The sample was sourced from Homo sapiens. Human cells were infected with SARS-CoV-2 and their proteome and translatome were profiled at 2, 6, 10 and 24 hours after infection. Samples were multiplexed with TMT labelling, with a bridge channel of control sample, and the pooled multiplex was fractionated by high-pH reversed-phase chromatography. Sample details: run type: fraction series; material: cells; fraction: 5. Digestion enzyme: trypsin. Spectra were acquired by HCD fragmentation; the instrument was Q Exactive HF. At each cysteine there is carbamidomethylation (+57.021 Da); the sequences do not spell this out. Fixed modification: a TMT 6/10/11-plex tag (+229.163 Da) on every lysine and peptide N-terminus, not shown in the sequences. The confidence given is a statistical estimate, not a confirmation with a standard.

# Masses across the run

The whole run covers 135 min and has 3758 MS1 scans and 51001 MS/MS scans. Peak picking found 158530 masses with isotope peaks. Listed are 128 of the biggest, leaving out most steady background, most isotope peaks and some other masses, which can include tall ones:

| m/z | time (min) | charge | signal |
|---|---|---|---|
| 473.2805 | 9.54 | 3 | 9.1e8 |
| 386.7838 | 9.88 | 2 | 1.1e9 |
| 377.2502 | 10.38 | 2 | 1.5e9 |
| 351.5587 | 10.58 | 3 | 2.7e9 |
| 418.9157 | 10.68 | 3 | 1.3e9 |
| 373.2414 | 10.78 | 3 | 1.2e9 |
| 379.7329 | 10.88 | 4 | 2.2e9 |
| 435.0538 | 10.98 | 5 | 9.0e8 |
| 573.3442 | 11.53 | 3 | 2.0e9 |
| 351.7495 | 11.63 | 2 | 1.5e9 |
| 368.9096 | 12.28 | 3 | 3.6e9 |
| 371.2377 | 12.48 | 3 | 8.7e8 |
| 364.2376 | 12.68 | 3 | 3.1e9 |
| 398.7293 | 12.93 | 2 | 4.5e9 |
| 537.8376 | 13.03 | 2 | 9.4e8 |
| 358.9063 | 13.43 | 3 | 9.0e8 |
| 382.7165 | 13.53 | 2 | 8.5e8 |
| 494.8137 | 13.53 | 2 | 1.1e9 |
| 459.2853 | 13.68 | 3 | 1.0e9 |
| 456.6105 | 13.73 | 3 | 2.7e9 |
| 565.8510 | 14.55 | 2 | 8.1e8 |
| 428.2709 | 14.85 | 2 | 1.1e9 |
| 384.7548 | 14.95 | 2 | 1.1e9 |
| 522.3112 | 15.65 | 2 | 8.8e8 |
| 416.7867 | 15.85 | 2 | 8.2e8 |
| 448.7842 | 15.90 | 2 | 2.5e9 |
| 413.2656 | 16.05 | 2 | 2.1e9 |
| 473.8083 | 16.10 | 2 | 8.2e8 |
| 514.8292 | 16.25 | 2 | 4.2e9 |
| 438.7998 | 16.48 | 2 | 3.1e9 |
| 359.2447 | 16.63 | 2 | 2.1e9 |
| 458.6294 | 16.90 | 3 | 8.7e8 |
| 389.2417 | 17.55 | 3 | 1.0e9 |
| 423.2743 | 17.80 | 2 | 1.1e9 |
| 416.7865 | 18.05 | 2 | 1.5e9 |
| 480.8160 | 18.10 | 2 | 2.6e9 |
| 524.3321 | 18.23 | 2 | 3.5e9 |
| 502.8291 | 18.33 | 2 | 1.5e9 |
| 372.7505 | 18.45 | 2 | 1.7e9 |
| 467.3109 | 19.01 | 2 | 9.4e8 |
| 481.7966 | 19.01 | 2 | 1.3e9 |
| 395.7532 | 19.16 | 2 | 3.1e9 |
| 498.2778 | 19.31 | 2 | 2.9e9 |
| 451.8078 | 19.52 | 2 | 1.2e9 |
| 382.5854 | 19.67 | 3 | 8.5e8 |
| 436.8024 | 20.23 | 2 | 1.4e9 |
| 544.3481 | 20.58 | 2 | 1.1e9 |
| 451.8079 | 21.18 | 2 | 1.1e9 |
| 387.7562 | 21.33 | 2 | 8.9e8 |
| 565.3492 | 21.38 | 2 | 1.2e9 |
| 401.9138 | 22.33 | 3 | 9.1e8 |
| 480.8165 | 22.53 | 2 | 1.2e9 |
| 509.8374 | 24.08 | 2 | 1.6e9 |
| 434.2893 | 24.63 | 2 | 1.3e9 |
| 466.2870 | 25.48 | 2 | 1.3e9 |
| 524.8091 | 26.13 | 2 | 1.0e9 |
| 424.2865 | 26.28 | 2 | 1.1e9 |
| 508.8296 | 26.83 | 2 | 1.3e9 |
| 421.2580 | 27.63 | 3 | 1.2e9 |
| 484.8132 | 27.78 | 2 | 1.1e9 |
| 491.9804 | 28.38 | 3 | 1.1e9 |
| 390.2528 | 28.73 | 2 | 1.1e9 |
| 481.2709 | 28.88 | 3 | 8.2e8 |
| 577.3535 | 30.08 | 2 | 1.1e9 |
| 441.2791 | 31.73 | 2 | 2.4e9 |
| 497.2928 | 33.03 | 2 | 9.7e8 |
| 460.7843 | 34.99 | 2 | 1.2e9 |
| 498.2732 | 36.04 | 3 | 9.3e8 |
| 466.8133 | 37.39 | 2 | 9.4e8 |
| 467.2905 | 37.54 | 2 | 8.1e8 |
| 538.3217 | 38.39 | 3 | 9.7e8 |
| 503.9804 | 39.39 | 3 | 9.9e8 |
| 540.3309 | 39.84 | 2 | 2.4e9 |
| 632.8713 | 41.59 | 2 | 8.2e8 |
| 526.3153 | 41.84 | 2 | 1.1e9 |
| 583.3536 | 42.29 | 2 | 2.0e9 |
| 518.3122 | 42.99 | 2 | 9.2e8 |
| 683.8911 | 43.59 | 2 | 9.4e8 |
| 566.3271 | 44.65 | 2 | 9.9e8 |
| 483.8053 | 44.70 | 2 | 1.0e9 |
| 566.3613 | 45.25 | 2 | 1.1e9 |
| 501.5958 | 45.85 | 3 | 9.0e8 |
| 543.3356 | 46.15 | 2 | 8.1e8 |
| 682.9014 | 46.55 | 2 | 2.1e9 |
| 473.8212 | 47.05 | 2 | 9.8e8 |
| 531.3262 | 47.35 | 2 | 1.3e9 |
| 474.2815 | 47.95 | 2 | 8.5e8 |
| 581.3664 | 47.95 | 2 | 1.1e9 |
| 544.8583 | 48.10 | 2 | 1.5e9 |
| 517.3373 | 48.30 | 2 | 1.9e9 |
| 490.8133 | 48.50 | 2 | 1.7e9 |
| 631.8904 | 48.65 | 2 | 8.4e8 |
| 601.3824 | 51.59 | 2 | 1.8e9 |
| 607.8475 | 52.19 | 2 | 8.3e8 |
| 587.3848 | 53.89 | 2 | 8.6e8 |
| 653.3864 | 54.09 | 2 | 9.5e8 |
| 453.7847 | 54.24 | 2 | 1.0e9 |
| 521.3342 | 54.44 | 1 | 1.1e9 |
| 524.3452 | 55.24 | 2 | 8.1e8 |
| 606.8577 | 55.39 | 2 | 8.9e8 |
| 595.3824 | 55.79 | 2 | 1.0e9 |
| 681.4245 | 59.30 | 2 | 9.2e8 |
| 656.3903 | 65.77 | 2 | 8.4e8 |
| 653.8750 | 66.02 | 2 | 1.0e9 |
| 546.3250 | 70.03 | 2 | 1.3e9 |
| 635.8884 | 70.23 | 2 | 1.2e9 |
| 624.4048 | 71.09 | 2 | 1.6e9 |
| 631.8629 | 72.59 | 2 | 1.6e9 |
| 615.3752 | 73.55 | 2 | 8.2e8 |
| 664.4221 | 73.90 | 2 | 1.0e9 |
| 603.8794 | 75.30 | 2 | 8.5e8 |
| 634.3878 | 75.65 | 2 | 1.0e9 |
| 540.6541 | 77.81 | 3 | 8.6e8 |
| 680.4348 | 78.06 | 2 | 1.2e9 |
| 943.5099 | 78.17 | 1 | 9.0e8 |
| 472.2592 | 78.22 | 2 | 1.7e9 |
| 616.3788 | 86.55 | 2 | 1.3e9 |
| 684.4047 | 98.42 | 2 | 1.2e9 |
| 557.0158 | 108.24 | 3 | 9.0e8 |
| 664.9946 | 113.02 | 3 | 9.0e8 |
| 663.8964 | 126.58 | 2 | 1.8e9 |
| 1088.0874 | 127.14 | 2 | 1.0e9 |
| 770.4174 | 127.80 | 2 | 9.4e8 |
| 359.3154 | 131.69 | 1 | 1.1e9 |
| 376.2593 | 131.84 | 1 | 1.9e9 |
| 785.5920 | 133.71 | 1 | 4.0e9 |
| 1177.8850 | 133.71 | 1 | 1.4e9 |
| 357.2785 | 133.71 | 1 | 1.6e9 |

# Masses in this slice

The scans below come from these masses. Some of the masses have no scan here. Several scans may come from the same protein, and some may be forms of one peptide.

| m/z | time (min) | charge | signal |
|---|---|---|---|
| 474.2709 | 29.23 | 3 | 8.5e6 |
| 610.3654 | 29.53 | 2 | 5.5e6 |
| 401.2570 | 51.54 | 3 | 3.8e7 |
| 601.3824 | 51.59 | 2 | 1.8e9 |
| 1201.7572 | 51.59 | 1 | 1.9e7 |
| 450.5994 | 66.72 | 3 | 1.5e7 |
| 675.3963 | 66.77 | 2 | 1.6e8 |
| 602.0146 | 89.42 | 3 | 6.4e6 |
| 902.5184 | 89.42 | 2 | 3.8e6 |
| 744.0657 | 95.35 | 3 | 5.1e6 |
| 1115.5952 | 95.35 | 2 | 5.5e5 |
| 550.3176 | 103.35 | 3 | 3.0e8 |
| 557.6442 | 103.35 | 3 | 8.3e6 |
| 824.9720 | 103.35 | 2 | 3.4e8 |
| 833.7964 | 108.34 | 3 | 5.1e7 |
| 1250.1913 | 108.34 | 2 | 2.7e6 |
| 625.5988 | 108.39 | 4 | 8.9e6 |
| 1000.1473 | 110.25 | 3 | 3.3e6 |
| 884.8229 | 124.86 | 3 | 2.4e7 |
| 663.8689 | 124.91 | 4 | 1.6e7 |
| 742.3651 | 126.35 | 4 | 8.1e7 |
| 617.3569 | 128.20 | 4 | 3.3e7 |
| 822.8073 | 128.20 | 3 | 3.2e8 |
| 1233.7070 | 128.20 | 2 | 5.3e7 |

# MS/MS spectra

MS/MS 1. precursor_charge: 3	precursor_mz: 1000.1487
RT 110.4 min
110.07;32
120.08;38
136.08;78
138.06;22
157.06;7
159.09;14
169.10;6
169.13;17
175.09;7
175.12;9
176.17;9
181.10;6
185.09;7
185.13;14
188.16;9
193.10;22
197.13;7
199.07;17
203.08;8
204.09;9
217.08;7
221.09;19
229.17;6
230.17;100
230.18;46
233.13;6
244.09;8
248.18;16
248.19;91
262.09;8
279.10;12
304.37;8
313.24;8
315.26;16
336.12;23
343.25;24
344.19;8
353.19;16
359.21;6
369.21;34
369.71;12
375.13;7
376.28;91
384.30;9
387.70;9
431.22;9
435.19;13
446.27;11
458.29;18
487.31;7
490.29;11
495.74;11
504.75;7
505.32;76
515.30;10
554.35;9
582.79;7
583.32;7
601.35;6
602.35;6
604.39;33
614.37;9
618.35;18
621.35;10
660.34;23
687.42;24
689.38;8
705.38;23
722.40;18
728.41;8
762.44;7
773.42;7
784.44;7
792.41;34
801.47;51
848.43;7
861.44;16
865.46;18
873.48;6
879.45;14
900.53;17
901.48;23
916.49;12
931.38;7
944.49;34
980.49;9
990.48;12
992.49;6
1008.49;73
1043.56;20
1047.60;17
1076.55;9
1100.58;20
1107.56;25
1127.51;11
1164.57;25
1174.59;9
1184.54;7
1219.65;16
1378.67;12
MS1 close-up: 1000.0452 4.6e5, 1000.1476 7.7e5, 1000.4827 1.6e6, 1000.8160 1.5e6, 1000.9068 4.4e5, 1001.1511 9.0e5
Potential peptides:
- IM(ox)QSSSEVGYDAMAGDFVNM(ox)VEK, near certain, 98%
Assignments:
230.17  tag ion
376.28  y1
136.08  Y immonium
505.32  y2
1008.49  b7
801.47  y5-CH4SO
120.08  F immonium
944.49  b7-CH4SO
792.41  b5
604.39  y3
1164.57  b9
1107.56  b8
343.25  b1
687.42  y4-CH4SO
705.38  b4
336.12  int GYD
1043.56  b8-CH4SO
1100.58  b9-CH4SO
618.35  b3
865.46  y5
900.53  y6-CH4SO
1047.60  y7-CH4SO
1219.65  y9-CH4SO
861.44  b6-H2O
315.26  a1
879.45  b6
435.19  int VGYD
990.48  b7-H2O
1378.67  b11-CH4SO
490.29  b2
980.49  a7
554.35  b3-CH4SO
244.09  int AGD
728.41  b5-CH4SO
487.31  y2-H2O
375.13  int MAGD

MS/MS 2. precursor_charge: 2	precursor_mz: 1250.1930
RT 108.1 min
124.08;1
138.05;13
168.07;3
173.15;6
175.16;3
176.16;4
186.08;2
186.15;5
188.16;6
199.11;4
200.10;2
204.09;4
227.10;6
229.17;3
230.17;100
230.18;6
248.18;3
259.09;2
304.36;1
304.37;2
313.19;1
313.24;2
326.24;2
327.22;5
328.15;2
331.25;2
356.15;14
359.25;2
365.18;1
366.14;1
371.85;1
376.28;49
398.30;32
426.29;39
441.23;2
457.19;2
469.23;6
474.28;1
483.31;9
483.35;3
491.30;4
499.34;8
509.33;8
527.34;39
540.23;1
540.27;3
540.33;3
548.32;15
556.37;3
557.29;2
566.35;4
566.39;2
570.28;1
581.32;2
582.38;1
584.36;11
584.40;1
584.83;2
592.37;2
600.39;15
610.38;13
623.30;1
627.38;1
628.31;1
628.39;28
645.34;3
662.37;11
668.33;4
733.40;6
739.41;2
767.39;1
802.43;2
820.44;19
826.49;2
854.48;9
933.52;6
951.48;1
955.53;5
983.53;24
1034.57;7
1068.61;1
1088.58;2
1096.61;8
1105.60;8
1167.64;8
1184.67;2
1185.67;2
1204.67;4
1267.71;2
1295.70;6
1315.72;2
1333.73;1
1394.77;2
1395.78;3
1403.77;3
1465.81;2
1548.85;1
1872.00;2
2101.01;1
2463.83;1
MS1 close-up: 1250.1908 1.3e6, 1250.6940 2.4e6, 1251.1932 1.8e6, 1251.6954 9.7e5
Potential peptides:
- PVTTPEEIAQVATISANGDK, near certain, 99%
Assignments:
230.17  tag ion
376.28  y1
426.29  b2
527.34  b3
398.30  a2
628.39  b4
983.53  b7
820.44  y6
548.32  y3
600.39  a4
356.15  int PEE
610.38  b4-H2O
662.37  y4
854.48  b6
1167.64  b9
1096.61  b8
499.34  a3
1105.60  y9
509.33  b3-H2O
1034.57  y8
733.40  y5
469.23  int PEEI
227.10  int PE
933.52  y7
1295.70  b10
327.22  b1
955.53  a7
491.30  y2
199.11  int TP
1204.67  y10
668.33  int PEEIAQ
645.34  y4-NH3
540.27  int PEEIA
1403.77  y12
826.49  a6
200.10  int AQ
328.15  int TPE
1872.00  y16
359.25  y1-NH3
457.19  int TPEE
1394.77  b11
1465.81  b12
1315.72  y11-NH3
259.09  int EE
802.43  y6-H2O
1267.71  a10
1088.58  y9-NH3
1068.61  a8
1548.85  b13-H2O
313.19  int IAQ
474.28  y2-NH3

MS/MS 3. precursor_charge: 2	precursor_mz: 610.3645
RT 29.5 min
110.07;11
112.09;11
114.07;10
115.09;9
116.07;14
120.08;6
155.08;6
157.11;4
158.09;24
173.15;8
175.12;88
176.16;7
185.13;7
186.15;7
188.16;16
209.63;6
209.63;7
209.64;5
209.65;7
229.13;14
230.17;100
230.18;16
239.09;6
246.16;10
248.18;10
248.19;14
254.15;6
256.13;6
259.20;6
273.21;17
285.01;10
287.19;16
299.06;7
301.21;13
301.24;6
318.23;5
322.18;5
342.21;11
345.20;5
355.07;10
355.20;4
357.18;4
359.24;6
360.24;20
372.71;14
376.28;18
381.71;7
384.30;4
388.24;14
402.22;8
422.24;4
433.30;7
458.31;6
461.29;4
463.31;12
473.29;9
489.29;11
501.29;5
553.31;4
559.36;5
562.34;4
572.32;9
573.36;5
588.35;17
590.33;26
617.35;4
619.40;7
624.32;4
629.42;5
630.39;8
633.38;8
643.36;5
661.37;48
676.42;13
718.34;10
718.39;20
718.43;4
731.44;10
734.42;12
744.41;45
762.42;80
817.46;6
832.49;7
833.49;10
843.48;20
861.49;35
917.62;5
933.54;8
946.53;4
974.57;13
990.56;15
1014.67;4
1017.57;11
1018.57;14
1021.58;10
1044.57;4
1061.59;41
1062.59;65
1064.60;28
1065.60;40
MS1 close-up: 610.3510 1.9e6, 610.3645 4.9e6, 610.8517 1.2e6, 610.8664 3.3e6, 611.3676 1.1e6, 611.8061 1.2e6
Potential peptides:
- GTTTATVLAR, near certain, 99%
Assignments:
230.17  tag ion
175.12  y1
762.42  b6
661.37  b5
744.41  b6-H2O
861.49  b7
590.33  b4
158.09  y1-NH3
843.48  b7-H2O
360.24  a2
287.19  b1
229.13  y2-NH3
388.24  b2
974.57  b8
734.42  a6
112.09  R-NH3 immonium
342.21  y3-NH3
489.29  b3
833.49  a7
246.16  y2
731.44  y7
572.32  b4-H2O
633.38  a5
933.54  y9
630.39  y6
832.49  y8
259.20  a1
458.31  y4
359.24  y3
643.36  b5-H2O
559.36  y5
562.34  a4
461.29  a3
157.11  y1-H2O

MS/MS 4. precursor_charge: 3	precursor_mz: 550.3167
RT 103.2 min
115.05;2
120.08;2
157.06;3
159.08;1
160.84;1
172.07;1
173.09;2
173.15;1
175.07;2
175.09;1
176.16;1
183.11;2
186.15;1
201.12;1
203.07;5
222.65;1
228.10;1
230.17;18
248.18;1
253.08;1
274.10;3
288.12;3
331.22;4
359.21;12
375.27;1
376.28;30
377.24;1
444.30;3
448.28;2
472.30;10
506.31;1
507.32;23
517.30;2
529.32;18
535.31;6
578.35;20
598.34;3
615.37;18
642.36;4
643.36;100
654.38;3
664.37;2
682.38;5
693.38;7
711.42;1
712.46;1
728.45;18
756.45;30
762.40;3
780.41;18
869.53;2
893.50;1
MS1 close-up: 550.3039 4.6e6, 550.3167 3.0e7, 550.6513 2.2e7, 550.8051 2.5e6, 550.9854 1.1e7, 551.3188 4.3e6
Potential peptides:
- EIGNIISDAMK, near certain, 99%
Assignments:
643.36  b4
376.28  y1
756.45  b5
507.32  y2
578.35  y3
230.17  tag ion
615.37  a4
728.45  a5
529.32  b3
780.41  y5
359.21  b1
472.30  b2
693.38  y4
203.07  int SD
331.22  a1
274.10  int SDA
444.30  a2
762.40  y5-H2O
175.07  int SD-CO
869.53  b6
183.11  int IS-H2O
172.07  int GN
893.50  y6
201.12  int IS

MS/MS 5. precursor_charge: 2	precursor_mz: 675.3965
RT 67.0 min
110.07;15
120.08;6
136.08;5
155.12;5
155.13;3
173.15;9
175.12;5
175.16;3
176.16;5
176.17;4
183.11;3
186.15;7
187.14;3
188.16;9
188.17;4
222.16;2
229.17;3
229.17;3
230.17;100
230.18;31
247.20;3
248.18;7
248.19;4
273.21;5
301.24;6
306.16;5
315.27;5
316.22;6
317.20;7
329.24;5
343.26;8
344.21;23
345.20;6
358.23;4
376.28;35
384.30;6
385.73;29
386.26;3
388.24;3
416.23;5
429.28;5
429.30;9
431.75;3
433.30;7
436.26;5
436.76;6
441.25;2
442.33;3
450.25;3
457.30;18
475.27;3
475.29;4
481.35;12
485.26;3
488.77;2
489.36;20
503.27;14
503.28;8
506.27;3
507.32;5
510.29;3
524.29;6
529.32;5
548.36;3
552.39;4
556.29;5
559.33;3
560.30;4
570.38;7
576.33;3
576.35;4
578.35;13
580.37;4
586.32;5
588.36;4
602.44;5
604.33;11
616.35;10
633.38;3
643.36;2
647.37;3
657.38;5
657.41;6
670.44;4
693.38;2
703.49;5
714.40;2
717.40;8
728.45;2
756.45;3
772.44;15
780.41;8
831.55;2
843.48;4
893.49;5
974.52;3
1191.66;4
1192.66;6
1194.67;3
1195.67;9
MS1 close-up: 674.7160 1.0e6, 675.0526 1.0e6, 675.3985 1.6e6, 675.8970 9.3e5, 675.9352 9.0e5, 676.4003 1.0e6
Compared with scan 4, this peptide measures about 299.15 Da lighter. The peaks in common include that scan's y1, y2, y3, y4, y5 and y6. Moved by the same mass: that scan's b4 to 344.21 (b1 here), b5 to 457.30 (b2 here), b6 to 570.38 (b3 here).
Potential peptides:
- NIISDAMK, near certain, 99%
Assignments:
230.17  tag ion
376.28  y1
344.21  b1
457.30  b2
772.44  b5
578.35  y3
429.30  a2
780.41  y5
570.38  b3
316.22  a1
657.41  b4
507.32  y2
893.49  y6
843.48  b6
974.52  b7
693.38  y4

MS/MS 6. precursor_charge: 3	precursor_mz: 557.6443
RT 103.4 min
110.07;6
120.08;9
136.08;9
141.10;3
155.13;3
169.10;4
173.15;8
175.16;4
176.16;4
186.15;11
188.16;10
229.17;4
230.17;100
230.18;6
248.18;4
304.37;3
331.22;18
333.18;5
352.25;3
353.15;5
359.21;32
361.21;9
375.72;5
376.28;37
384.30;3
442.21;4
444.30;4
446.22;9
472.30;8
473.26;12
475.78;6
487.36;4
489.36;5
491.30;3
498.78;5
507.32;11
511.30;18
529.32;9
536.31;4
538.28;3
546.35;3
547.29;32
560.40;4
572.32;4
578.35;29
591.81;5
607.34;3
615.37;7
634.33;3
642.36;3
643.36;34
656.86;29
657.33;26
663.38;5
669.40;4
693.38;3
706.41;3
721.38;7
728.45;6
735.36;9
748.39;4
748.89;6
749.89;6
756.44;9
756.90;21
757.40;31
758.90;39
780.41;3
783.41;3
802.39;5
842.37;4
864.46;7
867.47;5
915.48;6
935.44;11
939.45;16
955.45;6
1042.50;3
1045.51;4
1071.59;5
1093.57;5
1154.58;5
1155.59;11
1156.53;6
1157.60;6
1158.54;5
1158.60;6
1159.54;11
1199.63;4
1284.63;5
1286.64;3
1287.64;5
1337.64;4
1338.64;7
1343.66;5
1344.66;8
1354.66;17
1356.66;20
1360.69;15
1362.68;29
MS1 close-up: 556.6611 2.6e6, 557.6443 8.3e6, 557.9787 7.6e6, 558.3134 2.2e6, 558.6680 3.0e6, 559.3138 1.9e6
Relative to scan 4, the neutral mass is about 21.98 Da heavier. The peaks in common include that scan's b1, b2, b3, b4, b5, y1, y2 and y3. Shifted by that mass: that scan's y5 to 802.39, y6 to 915.48.
Potential peptides:
- EIGNIISDAMK + a sodium ion in place of a proton (+21.982 Da) (site open), very likely, 90%
Assignments:
230.17  tag ion
376.28  y1
643.36  b4
359.21  b1
578.35  y3
656.86  y10++
331.22  a1
507.32  y2
529.32  b3
756.44  b5
472.30  b2
615.37  a4
915.48  y6
728.45  a5
1093.57  b8
802.39  y5
444.30  a2
1199.63  y9

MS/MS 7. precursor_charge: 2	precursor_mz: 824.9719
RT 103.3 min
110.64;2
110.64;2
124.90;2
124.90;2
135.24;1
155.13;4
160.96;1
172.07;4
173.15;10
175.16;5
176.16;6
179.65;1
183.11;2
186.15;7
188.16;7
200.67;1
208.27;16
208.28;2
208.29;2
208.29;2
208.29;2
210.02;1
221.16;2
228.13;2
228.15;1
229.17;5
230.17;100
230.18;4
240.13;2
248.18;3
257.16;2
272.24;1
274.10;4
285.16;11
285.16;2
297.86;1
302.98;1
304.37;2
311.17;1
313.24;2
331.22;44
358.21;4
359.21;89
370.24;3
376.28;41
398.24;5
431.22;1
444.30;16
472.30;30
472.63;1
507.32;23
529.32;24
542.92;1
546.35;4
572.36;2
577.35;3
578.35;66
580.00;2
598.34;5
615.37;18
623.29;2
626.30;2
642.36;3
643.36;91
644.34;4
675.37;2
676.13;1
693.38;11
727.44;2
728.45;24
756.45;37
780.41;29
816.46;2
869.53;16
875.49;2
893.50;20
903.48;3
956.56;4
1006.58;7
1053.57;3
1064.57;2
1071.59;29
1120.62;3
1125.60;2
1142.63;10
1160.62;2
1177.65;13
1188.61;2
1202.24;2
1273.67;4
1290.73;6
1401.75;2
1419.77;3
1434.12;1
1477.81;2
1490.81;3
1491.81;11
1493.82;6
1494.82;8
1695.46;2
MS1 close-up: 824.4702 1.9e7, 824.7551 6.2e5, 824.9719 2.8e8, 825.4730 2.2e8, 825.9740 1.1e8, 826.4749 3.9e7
The same neutral mass as scan 4, in a different charge state and at about the same time. Recurring here: scan 4's b5, b6, y1, y2, y3, y4, y5 and y6.
Potential peptides:
- EIGNIISDAMK, near certain, 99%
Assignments:
230.17  tag ion
643.36  b4
359.21  b1
578.35  y3
331.22  a1
376.28  y1
756.45  b5
472.30  b2
1071.59  b8
780.41  y5
529.32  b3
728.45  a5
507.32  y2
893.50  y6
615.37  a4
444.30  a2
869.53  b6
1177.65  y9
693.38  y4
285.16  int IGN
1142.63  b9
1006.58  y7
1290.73  y10
398.24  int IGNI
956.56  b7
172.07  int GN
1273.67  b10
274.10  int SDA
1120.62  y8
1053.57  b8-H2O
228.13  int NI
816.46  p-NH3++
875.49  y6-H2O
675.37  y4-H2O
1125.60  b9-NH3
1160.62  y9-NH3

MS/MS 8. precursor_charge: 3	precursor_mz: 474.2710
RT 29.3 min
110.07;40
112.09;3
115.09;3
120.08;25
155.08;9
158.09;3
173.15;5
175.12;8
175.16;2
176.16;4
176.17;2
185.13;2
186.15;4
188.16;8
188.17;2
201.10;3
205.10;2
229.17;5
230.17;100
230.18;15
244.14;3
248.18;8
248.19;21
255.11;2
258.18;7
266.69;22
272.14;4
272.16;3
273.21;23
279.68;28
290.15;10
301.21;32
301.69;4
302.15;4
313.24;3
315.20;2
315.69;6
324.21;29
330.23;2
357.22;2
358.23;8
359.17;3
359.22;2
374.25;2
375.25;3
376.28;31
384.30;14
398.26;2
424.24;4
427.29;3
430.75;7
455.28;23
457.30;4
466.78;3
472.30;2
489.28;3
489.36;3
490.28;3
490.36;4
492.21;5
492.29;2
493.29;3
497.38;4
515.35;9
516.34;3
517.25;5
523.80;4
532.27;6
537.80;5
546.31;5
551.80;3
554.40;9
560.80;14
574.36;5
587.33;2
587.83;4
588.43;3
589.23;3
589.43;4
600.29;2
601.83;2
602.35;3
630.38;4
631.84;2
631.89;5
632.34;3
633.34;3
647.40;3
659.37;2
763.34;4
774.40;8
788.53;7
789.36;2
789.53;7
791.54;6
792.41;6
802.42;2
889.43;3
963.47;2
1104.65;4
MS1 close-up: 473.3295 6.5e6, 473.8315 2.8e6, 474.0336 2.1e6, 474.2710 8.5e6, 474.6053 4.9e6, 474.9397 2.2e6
Potential peptides:
- APGFGDN(deam)RK, near certain, 99%
Assignments:
230.17  tag ion
301.21  b1
376.28  y1
324.21  y3++
120.08  F immonium
273.21  a1
455.28  b3
266.69  y2++
560.80  y8++
515.35  y2-NH3
774.40  b6
258.18  y2-NH3++
315.69  y3-NH3++
574.36  a4
630.38  y3-NH3
302.15  int PGF
647.40  y3
427.29  a3
602.35  b4
589.23  int PGFGDN(deam)
359.17  int PGFG
112.09  R-NH3 immonium
889.43  b7
551.80  y8-H2O++
659.37  b5
398.26  b2
802.42  y5-NH3

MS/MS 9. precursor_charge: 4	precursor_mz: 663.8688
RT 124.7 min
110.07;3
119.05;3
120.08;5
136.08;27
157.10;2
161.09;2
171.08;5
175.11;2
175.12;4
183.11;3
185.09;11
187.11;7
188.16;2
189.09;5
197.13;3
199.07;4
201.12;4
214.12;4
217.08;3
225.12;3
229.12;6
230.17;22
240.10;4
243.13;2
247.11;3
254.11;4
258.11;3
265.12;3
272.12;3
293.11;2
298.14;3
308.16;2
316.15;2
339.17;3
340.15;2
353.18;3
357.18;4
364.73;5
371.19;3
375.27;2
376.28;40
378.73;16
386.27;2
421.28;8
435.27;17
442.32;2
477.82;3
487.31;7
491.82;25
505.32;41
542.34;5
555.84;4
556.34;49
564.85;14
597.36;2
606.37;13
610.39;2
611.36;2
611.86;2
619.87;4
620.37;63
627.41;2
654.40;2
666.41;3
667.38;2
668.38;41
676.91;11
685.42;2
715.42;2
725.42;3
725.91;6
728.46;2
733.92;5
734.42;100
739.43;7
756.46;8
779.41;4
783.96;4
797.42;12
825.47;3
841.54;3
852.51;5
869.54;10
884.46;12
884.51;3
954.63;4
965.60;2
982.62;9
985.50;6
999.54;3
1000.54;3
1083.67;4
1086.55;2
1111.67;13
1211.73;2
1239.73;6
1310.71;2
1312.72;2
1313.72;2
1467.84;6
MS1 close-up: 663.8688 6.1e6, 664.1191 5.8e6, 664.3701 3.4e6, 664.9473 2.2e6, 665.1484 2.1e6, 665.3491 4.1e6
Potential peptides:
- RIQEIIEQLDVTTSEYEK, near certain, 99%
Assignments:
734.42  b10++
620.37  b8++
556.34  b7++
668.38  y3
505.32  y2
376.28  y1
136.08  Y immonium
491.82  b6++
230.17  tag ion
435.27  b5++
378.73  b4++
1111.67  b7
884.46  y5
797.42  y4
676.91  b9++
869.54  b5
982.62  b6
756.46  b4
487.31  y2-H2O
739.43  b4-NH3
985.50  y6
229.12  int LD
1467.84  b10
725.91  b10-NH3++
1239.73  b8
171.08  int TS-H2O
852.51  b5-NH3
189.09  int TS
240.10  int QE-H2O
201.12  int VT
783.96  b11++
954.63  a6
1083.67  a7
199.07  int SE-H2O
779.41  y4-H2O
357.18  int QLD
258.11  int QE
265.12  int EY-CO
353.18  int IQE-H2O
225.12  int EI-H2O
825.47  b12-H2O++
183.11  int VT-H2O
217.08  int SE
725.42  b10-H2O++
298.14  int DVT-H2O
841.54  a5
371.19  int IQE
611.86  b8-NH3++
965.60  b6-NH3
611.36  b8-H2O++
728.46  a4
1211.73  a8
386.27  b1
1086.55  y7
610.39  b3-NH3
316.15  int DVT
161.09  int TS-CO
243.13  int EI
293.11  int EY
627.41  b3

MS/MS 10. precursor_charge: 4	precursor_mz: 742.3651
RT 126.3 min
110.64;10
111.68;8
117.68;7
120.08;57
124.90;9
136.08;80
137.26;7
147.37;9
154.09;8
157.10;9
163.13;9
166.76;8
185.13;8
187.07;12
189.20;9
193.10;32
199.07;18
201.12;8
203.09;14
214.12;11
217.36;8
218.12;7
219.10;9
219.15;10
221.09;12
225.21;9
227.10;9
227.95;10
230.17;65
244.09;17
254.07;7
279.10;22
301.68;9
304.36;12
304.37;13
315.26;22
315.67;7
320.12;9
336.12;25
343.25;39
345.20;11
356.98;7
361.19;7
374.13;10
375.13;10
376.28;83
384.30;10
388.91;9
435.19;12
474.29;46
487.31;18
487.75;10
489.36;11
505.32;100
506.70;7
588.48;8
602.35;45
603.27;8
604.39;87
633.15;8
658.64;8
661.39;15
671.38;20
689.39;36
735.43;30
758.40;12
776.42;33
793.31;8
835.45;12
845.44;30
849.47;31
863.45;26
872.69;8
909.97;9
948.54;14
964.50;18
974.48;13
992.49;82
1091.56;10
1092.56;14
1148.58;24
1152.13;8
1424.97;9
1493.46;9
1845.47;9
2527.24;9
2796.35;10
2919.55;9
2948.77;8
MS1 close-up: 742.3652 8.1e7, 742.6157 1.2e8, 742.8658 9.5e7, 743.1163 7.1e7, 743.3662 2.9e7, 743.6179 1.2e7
Against scan 1, this peptide measures about 31.99 Da lighter. Shared peaks include that scan's b1, y1, y2 and y3.
Potential peptides:
- IMQSSSEVGYDAMAGDFVNMVEK, near certain, 99%
Assignments:
505.32  y2
604.39  y3
376.28  y1
992.49  b7
136.08  Y immonium
230.17  tag ion
120.08  F immonium
474.29  b2
602.35  b3
343.25  b1
689.39  b4
776.42  b5
193.10  int GY-CO
849.47  y5
735.43  y4
845.44  b6-H2O
863.45  b6
336.12  int GYD
1148.58  b9
315.26  a1
279.10  int YD
671.38  b4-H2O
487.31  y2-H2O
964.50  a7
244.09  int AGD
661.39  a4
948.54  y6
203.09  int AM
974.48  b7-H2O
835.45  a6
221.09  int GY
187.07  int DA
758.40  b5-H2O
435.19  int VGYD
214.12  int VN
375.13  int MAGD
1091.56  b8
157.10  int VG
320.12  int GDF
361.19  int FVN

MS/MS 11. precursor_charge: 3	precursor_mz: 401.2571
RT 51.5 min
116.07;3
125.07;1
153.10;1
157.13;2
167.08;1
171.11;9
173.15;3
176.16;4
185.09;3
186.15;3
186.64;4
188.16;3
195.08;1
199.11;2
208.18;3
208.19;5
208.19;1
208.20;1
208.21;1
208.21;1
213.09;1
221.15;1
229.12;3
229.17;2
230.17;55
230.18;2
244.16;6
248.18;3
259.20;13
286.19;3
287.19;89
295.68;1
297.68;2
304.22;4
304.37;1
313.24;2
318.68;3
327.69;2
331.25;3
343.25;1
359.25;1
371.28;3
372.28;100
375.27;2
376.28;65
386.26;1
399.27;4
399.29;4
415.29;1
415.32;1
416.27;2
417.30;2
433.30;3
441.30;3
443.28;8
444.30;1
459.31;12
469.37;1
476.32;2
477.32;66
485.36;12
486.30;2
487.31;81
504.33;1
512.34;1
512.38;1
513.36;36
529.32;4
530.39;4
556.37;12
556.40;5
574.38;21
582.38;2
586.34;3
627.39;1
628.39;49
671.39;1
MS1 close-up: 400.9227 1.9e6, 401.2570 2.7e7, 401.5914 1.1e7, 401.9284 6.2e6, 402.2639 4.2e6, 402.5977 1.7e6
Potential peptides:
- GIIDPTK, very likely, 90%
Assignments:
372.28  a2
287.19  b1
477.32  y2
376.28  y1
230.17  tag ion
628.39  b4
513.36  b3
574.38  y3
259.20  a1
556.37  y3-H2O
459.31  y2-H2O
485.36  a3
171.11  int PT-CO
185.09  int DP-CO
229.12  int ID
199.11  int PT
359.25  y1-NH3
213.09  int DP
671.39  y4-H2O

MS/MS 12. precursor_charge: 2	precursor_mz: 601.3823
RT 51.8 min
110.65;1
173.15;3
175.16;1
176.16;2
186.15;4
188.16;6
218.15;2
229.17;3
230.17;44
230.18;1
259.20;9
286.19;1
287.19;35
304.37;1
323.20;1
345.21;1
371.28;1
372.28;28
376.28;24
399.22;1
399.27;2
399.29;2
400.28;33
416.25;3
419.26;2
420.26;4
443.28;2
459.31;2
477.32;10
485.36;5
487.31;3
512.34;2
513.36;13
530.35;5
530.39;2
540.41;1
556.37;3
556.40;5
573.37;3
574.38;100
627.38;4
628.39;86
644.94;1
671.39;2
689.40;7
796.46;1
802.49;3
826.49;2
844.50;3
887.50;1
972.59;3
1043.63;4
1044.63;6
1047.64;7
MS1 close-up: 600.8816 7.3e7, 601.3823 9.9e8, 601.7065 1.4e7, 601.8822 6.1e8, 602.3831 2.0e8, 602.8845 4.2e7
Same neutral mass as scan 11, at another charge and at about the same time. Recurring here: that scan's b1, b3, b4, y1, y2 and y3.
Potential peptides:
- GIIDPTK, near certain, 99%
Assignments:
574.38  y3
628.39  b4
230.17  tag ion
287.19  b1
400.28  b2
372.28  a2
376.28  y1
513.36  b3
477.32  y2
259.20  a1
689.40  y4
485.36  a3
556.37  y3-H2O
802.49  y5
826.49  b6
459.31  y2-H2O
671.39  y4-H2O

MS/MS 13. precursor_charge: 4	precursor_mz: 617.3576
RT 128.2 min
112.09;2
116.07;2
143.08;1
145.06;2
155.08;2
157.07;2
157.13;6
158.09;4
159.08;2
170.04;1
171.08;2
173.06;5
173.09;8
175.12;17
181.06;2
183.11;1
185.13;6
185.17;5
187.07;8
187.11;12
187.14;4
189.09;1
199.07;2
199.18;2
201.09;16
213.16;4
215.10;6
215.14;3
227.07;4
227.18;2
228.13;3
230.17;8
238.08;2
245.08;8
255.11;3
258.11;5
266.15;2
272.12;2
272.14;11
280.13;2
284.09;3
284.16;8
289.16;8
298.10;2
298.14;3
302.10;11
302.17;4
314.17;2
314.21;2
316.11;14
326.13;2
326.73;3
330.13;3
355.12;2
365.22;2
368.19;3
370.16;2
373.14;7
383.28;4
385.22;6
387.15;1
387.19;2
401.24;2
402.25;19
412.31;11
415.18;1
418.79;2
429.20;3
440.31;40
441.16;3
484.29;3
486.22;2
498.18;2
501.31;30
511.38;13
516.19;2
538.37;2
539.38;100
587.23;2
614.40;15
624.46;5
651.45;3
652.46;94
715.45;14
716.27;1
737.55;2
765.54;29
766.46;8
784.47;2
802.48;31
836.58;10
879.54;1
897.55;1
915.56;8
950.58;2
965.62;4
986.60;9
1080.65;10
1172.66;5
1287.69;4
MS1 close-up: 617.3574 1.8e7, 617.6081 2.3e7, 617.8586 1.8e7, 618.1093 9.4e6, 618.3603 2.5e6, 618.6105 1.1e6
Potential peptides:
- PLVIIAEDVDGEALSTLVLNR, near certain, 99%
Assignments:
539.38  b3
652.46  b4
440.31  b2
802.48  y7
501.31  y4
765.54  b5
402.25  y3
175.12  y1
201.09  int AE
614.40  y5
715.45  y6
316.11  int AED
511.38  a3
187.11  int DV-CO
272.14  y2-NH3
412.31  a2
302.10  int DGE
1080.65  b8
836.58  b6
986.60  y9
289.16  y2
915.56  y8
230.17  tag ion
187.07  int GE
245.08  int ED
173.09  int AE-CO
284.16  int LST-H2O
373.14  int DGEA
385.22  y3-NH3
185.13  int IA
215.10  int DV
157.13  int IA-CO
185.17  int LV-CO
1172.66  y11
258.11  int GEA
624.46  a4
173.06  int DG
227.07  int ED-H2O
1287.69  y12
302.17  int LST
187.14  int TL-CO
213.16  int LV
965.62  b7
158.09  y1-NH3
215.14  int TL
284.09  int DGE-H2O
228.13  int LN
484.29  y4-NH3
429.20  int IAED
330.13  int DVD
401.24  int STLV
272.12  int VDG
737.55  a5
298.10  int AED-H2O
171.08  int ST-H2O
784.47  y7-H2O
112.09  R-NH3 immonium
199.18  int II-CO
314.21  int TLV
314.17  int IAE
159.08  int GE-CO
227.18  int II
145.06  int DG-CO
415.18  int AEDV
189.09  int ST
897.55  y8-H2O
387.15  int DVDG

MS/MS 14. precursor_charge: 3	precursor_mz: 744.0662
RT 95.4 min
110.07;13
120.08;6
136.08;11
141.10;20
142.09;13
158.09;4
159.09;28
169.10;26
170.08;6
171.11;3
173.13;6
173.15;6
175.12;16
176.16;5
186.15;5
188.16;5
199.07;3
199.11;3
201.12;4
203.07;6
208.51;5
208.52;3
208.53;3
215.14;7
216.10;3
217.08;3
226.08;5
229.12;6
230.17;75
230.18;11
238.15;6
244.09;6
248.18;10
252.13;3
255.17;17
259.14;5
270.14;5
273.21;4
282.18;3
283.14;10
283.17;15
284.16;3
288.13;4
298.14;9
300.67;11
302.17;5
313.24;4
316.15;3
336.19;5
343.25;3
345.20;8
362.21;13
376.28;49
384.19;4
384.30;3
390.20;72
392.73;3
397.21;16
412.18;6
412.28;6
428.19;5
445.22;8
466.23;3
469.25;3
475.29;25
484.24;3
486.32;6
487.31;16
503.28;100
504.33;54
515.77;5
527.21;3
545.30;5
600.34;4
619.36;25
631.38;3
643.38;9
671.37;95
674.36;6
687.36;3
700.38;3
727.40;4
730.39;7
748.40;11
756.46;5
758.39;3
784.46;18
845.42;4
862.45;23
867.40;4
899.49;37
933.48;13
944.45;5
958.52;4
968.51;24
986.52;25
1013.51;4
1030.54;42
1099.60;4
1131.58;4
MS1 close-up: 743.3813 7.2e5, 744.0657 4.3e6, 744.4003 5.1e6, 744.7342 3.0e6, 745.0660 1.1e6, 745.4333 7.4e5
Potential peptides:
- CIPALDSLTPANEDQK, near certain, 99%
Assignments:
503.28  b2
671.37  b4
230.17  tag ion
390.20  b1
504.33  y2
376.28  y1
1030.54  y7
899.49  b6
169.10  int PA
619.36  y3
986.52  b7
475.29  a2
968.51  b7-H2O
862.45  y5
141.10  int PA-CO
784.46  b5
487.31  y2-NH3
397.21  int PALD
362.21  a1
933.48  y6
748.40  y4
283.14  int PAN
643.38  a4
298.14  int LDS-H2O
215.14  int LT
730.39  y4-H2O
173.13  int SL-CO
412.18  int PANE
229.12  int LD
244.09  int NE
203.07  int DS
486.32  y2-H2O
302.17  int SLT
226.08  int NE-H2O
515.77  y7++
270.14  int TPA
756.46  a5
958.52  a7
1013.51  y7-NH3
1131.58  y8
845.42  y5-NH3
201.12  int SL
384.19  int TPAN
600.34  b3
1099.60  b8
199.11  int TP
282.18  int IPA
527.21  int PANED
316.15  int LDS
252.13  int TPA-H2O
484.24  int PALDS
284.16  int SLT-H2O
171.11  int TP-CO
216.10  int NE-CO

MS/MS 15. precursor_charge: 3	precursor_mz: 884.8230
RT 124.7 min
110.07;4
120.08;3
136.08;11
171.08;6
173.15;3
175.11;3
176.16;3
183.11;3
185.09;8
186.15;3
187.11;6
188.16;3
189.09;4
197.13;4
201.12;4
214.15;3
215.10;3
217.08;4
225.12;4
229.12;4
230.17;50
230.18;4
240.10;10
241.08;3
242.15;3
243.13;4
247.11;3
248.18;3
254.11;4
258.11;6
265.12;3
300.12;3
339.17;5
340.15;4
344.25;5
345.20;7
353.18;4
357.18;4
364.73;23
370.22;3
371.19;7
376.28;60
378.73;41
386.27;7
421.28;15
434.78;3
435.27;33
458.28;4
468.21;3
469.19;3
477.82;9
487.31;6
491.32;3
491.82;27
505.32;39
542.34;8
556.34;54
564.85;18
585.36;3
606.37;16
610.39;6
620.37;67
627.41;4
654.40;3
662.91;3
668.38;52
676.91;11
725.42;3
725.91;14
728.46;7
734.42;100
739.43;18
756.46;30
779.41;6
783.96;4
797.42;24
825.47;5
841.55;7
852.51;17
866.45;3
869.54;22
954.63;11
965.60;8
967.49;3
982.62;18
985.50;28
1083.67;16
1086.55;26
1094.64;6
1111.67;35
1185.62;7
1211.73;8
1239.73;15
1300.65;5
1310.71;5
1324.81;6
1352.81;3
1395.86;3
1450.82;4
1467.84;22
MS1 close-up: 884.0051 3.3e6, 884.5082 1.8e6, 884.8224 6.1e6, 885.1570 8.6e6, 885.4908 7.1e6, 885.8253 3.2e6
Same neutral mass as scan 9, in a different charge state and at about the same time. Recurring here: scan 9's b10++, b11++, y1, y2, y3, y4, y6 and y7.
Potential peptides:
- RIQEIIEQLDVTTSEYEK, near certain, 99%
Assignments:
734.42  b10++
620.37  b8++
376.28  y1
556.34  b7++
668.38  y3
230.17  tag ion
378.73  b4++
505.32  y2
1111.67  b7
435.27  b5++
756.46  b4
985.50  y6
491.82  b6++
1086.55  y7
797.42  y4
1467.84  b10
869.54  b5
739.43  b4-NH3
982.62  b6
852.51  b5-NH3
1083.67  a7
1239.73  b8
725.91  b10-NH3++
676.91  b9++
136.08  Y immonium
954.63  a6
240.10  int QE-H2O
1211.73  a8
965.60  b6-NH3
371.19  int IQE
728.46  a4
841.55  a5
386.27  b1
1185.62  y8
779.41  y4-H2O
258.11  int QE
1094.64  b7-NH3
187.11  int DV-CO
487.31  y2-H2O
171.08  int TS-H2O
1324.81  a9
610.39  b3-NH3
825.47  b12-H2O++
1300.65  y9
217.08  int SE
243.13  int EI
353.18  int IQE-H2O
357.18  int QLD
189.09  int TS
627.41  b3
1450.82  b10-NH3
225.12  int EI-H2O
783.96  b11++
229.12  int LD
201.12  int VT
242.15  int IQ
725.42  b10-H2O++
370.22  b4-NH3++
214.15  int IQ-CO
183.11  int VT-H2O
866.45  y5-H2O
215.10  int DV
1352.81  b9
967.49  y6-H2O

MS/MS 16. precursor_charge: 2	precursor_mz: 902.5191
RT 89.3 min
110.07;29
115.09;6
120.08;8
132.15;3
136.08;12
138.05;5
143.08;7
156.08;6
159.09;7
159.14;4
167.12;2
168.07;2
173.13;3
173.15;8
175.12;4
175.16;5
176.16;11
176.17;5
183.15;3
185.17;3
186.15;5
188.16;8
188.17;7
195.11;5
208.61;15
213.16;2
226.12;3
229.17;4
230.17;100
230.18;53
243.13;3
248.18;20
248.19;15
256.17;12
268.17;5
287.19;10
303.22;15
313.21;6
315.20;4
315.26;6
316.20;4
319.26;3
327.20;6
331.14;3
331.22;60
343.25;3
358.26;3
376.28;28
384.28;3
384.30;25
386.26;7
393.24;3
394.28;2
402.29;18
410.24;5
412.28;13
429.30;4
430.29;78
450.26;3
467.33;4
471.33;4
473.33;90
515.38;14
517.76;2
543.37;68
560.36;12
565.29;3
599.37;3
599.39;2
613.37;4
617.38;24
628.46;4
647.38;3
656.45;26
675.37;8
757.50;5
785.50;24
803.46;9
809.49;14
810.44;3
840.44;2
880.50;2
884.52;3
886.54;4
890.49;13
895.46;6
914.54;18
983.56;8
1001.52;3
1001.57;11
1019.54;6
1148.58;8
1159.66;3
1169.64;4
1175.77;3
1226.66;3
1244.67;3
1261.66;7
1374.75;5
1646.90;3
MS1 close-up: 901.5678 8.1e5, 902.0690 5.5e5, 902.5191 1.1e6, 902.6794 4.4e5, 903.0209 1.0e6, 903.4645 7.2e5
Potential peptides:
- TVIIEQ(deam)SWGSPK, near certain, 99%
Assignments:
230.17  tag ion
473.33  y2
430.29  b2
543.37  b3
331.22  b1
376.28  y1
656.45  b4
617.38  y4
785.50  b5
914.54  b6
402.29  a2
303.22  a1
515.38  a3
890.49  y6
412.28  b2-H2O
560.36  y3
1001.57  b7
803.46  y5
1148.58  y8
983.56  b7-H2O
159.09  W immonium
1261.66  y9
1019.54  y7
1374.75  y10
757.50  a5
886.54  a6
1169.64  b8-H2O
628.46  a4
1001.52  y7-H2O
1244.67  b9
185.17  int VI-CO
358.26  y1-H2O
243.13  int IE
1226.66  b9-H2O
599.37  y4-H2O
331.14  int SWG
213.16  int VI

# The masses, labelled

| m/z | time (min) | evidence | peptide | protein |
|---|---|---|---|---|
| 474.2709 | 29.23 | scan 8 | APGFGDN(deam)RK | HSPD1 |
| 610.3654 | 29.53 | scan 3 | GTTTATVLAR | HSPD1 |
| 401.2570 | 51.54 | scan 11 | GIIDPTK | HSPD1 |
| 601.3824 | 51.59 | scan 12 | GIIDPTK | HSPD1 |
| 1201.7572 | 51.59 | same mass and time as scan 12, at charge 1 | GIIDPTK | HSPD1 |
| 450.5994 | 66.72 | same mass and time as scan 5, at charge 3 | NIISDAMK | HSPD1 |
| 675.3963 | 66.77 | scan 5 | NIISDAMK | HSPD1 |
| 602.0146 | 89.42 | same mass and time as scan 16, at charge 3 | TVIIEQ(deam)SWGSPK | HSPD1 |
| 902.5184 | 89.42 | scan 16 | TVIIEQ(deam)SWGSPK | HSPD1 |
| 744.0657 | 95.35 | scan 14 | CIPALDSLTPANEDQK | HSPD1 |
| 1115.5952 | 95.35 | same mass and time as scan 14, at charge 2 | CIPALDSLTPANEDQK | HSPD1 |
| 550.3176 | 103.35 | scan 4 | EIGNIISDAMK | HSPD1 |
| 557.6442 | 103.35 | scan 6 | EIGNIISDAMK plus a sodium ion in place of a proton (+21.982 Da), site not determined | HSPD1 |
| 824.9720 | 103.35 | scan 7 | EIGNIISDAMK | HSPD1 |
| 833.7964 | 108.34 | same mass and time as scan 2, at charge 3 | PVTTPEEIAQVATISANGDK | HSPD1 |
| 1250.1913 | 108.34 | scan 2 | PVTTPEEIAQVATISANGDK | HSPD1 |
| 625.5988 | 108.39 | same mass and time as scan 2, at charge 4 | PVTTPEEIAQVATISANGDK | HSPD1 |
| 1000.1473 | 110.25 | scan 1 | IM(ox)QSSSEVGYDAMAGDFVNM(ox)VEK | HSPD1 |
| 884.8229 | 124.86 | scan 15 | RIQEIIEQLDVTTSEYEK | HSPD1 |
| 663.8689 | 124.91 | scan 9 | RIQEIIEQLDVTTSEYEK | HSPD1 |
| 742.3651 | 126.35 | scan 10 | IMQSSSEVGYDAMAGDFVNMVEK | HSPD1 |
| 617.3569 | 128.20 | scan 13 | PLVIIAEDVDGEALSTLVLNR | HSPD1 |
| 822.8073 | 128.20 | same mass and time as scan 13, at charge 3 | PLVIIAEDVDGEALSTLVLNR | HSPD1 |
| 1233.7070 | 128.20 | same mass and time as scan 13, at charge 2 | PLVIIAEDVDGEALSTLVLNR | HSPD1 |

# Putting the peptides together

- Scans 1, 2, 3, 4, 5, 6, 7, 8, 9, 10, 11, 12, 13, 14, 15 and 16: 11 peptides of 60 kDa heat shock protein, mitochondrial (HSPD1, P10809). These scans cover residues 61-72, 112-121, 161-191, 270-290, 302-310, 370-387, 447-462 and 494-523 of its 573 residues.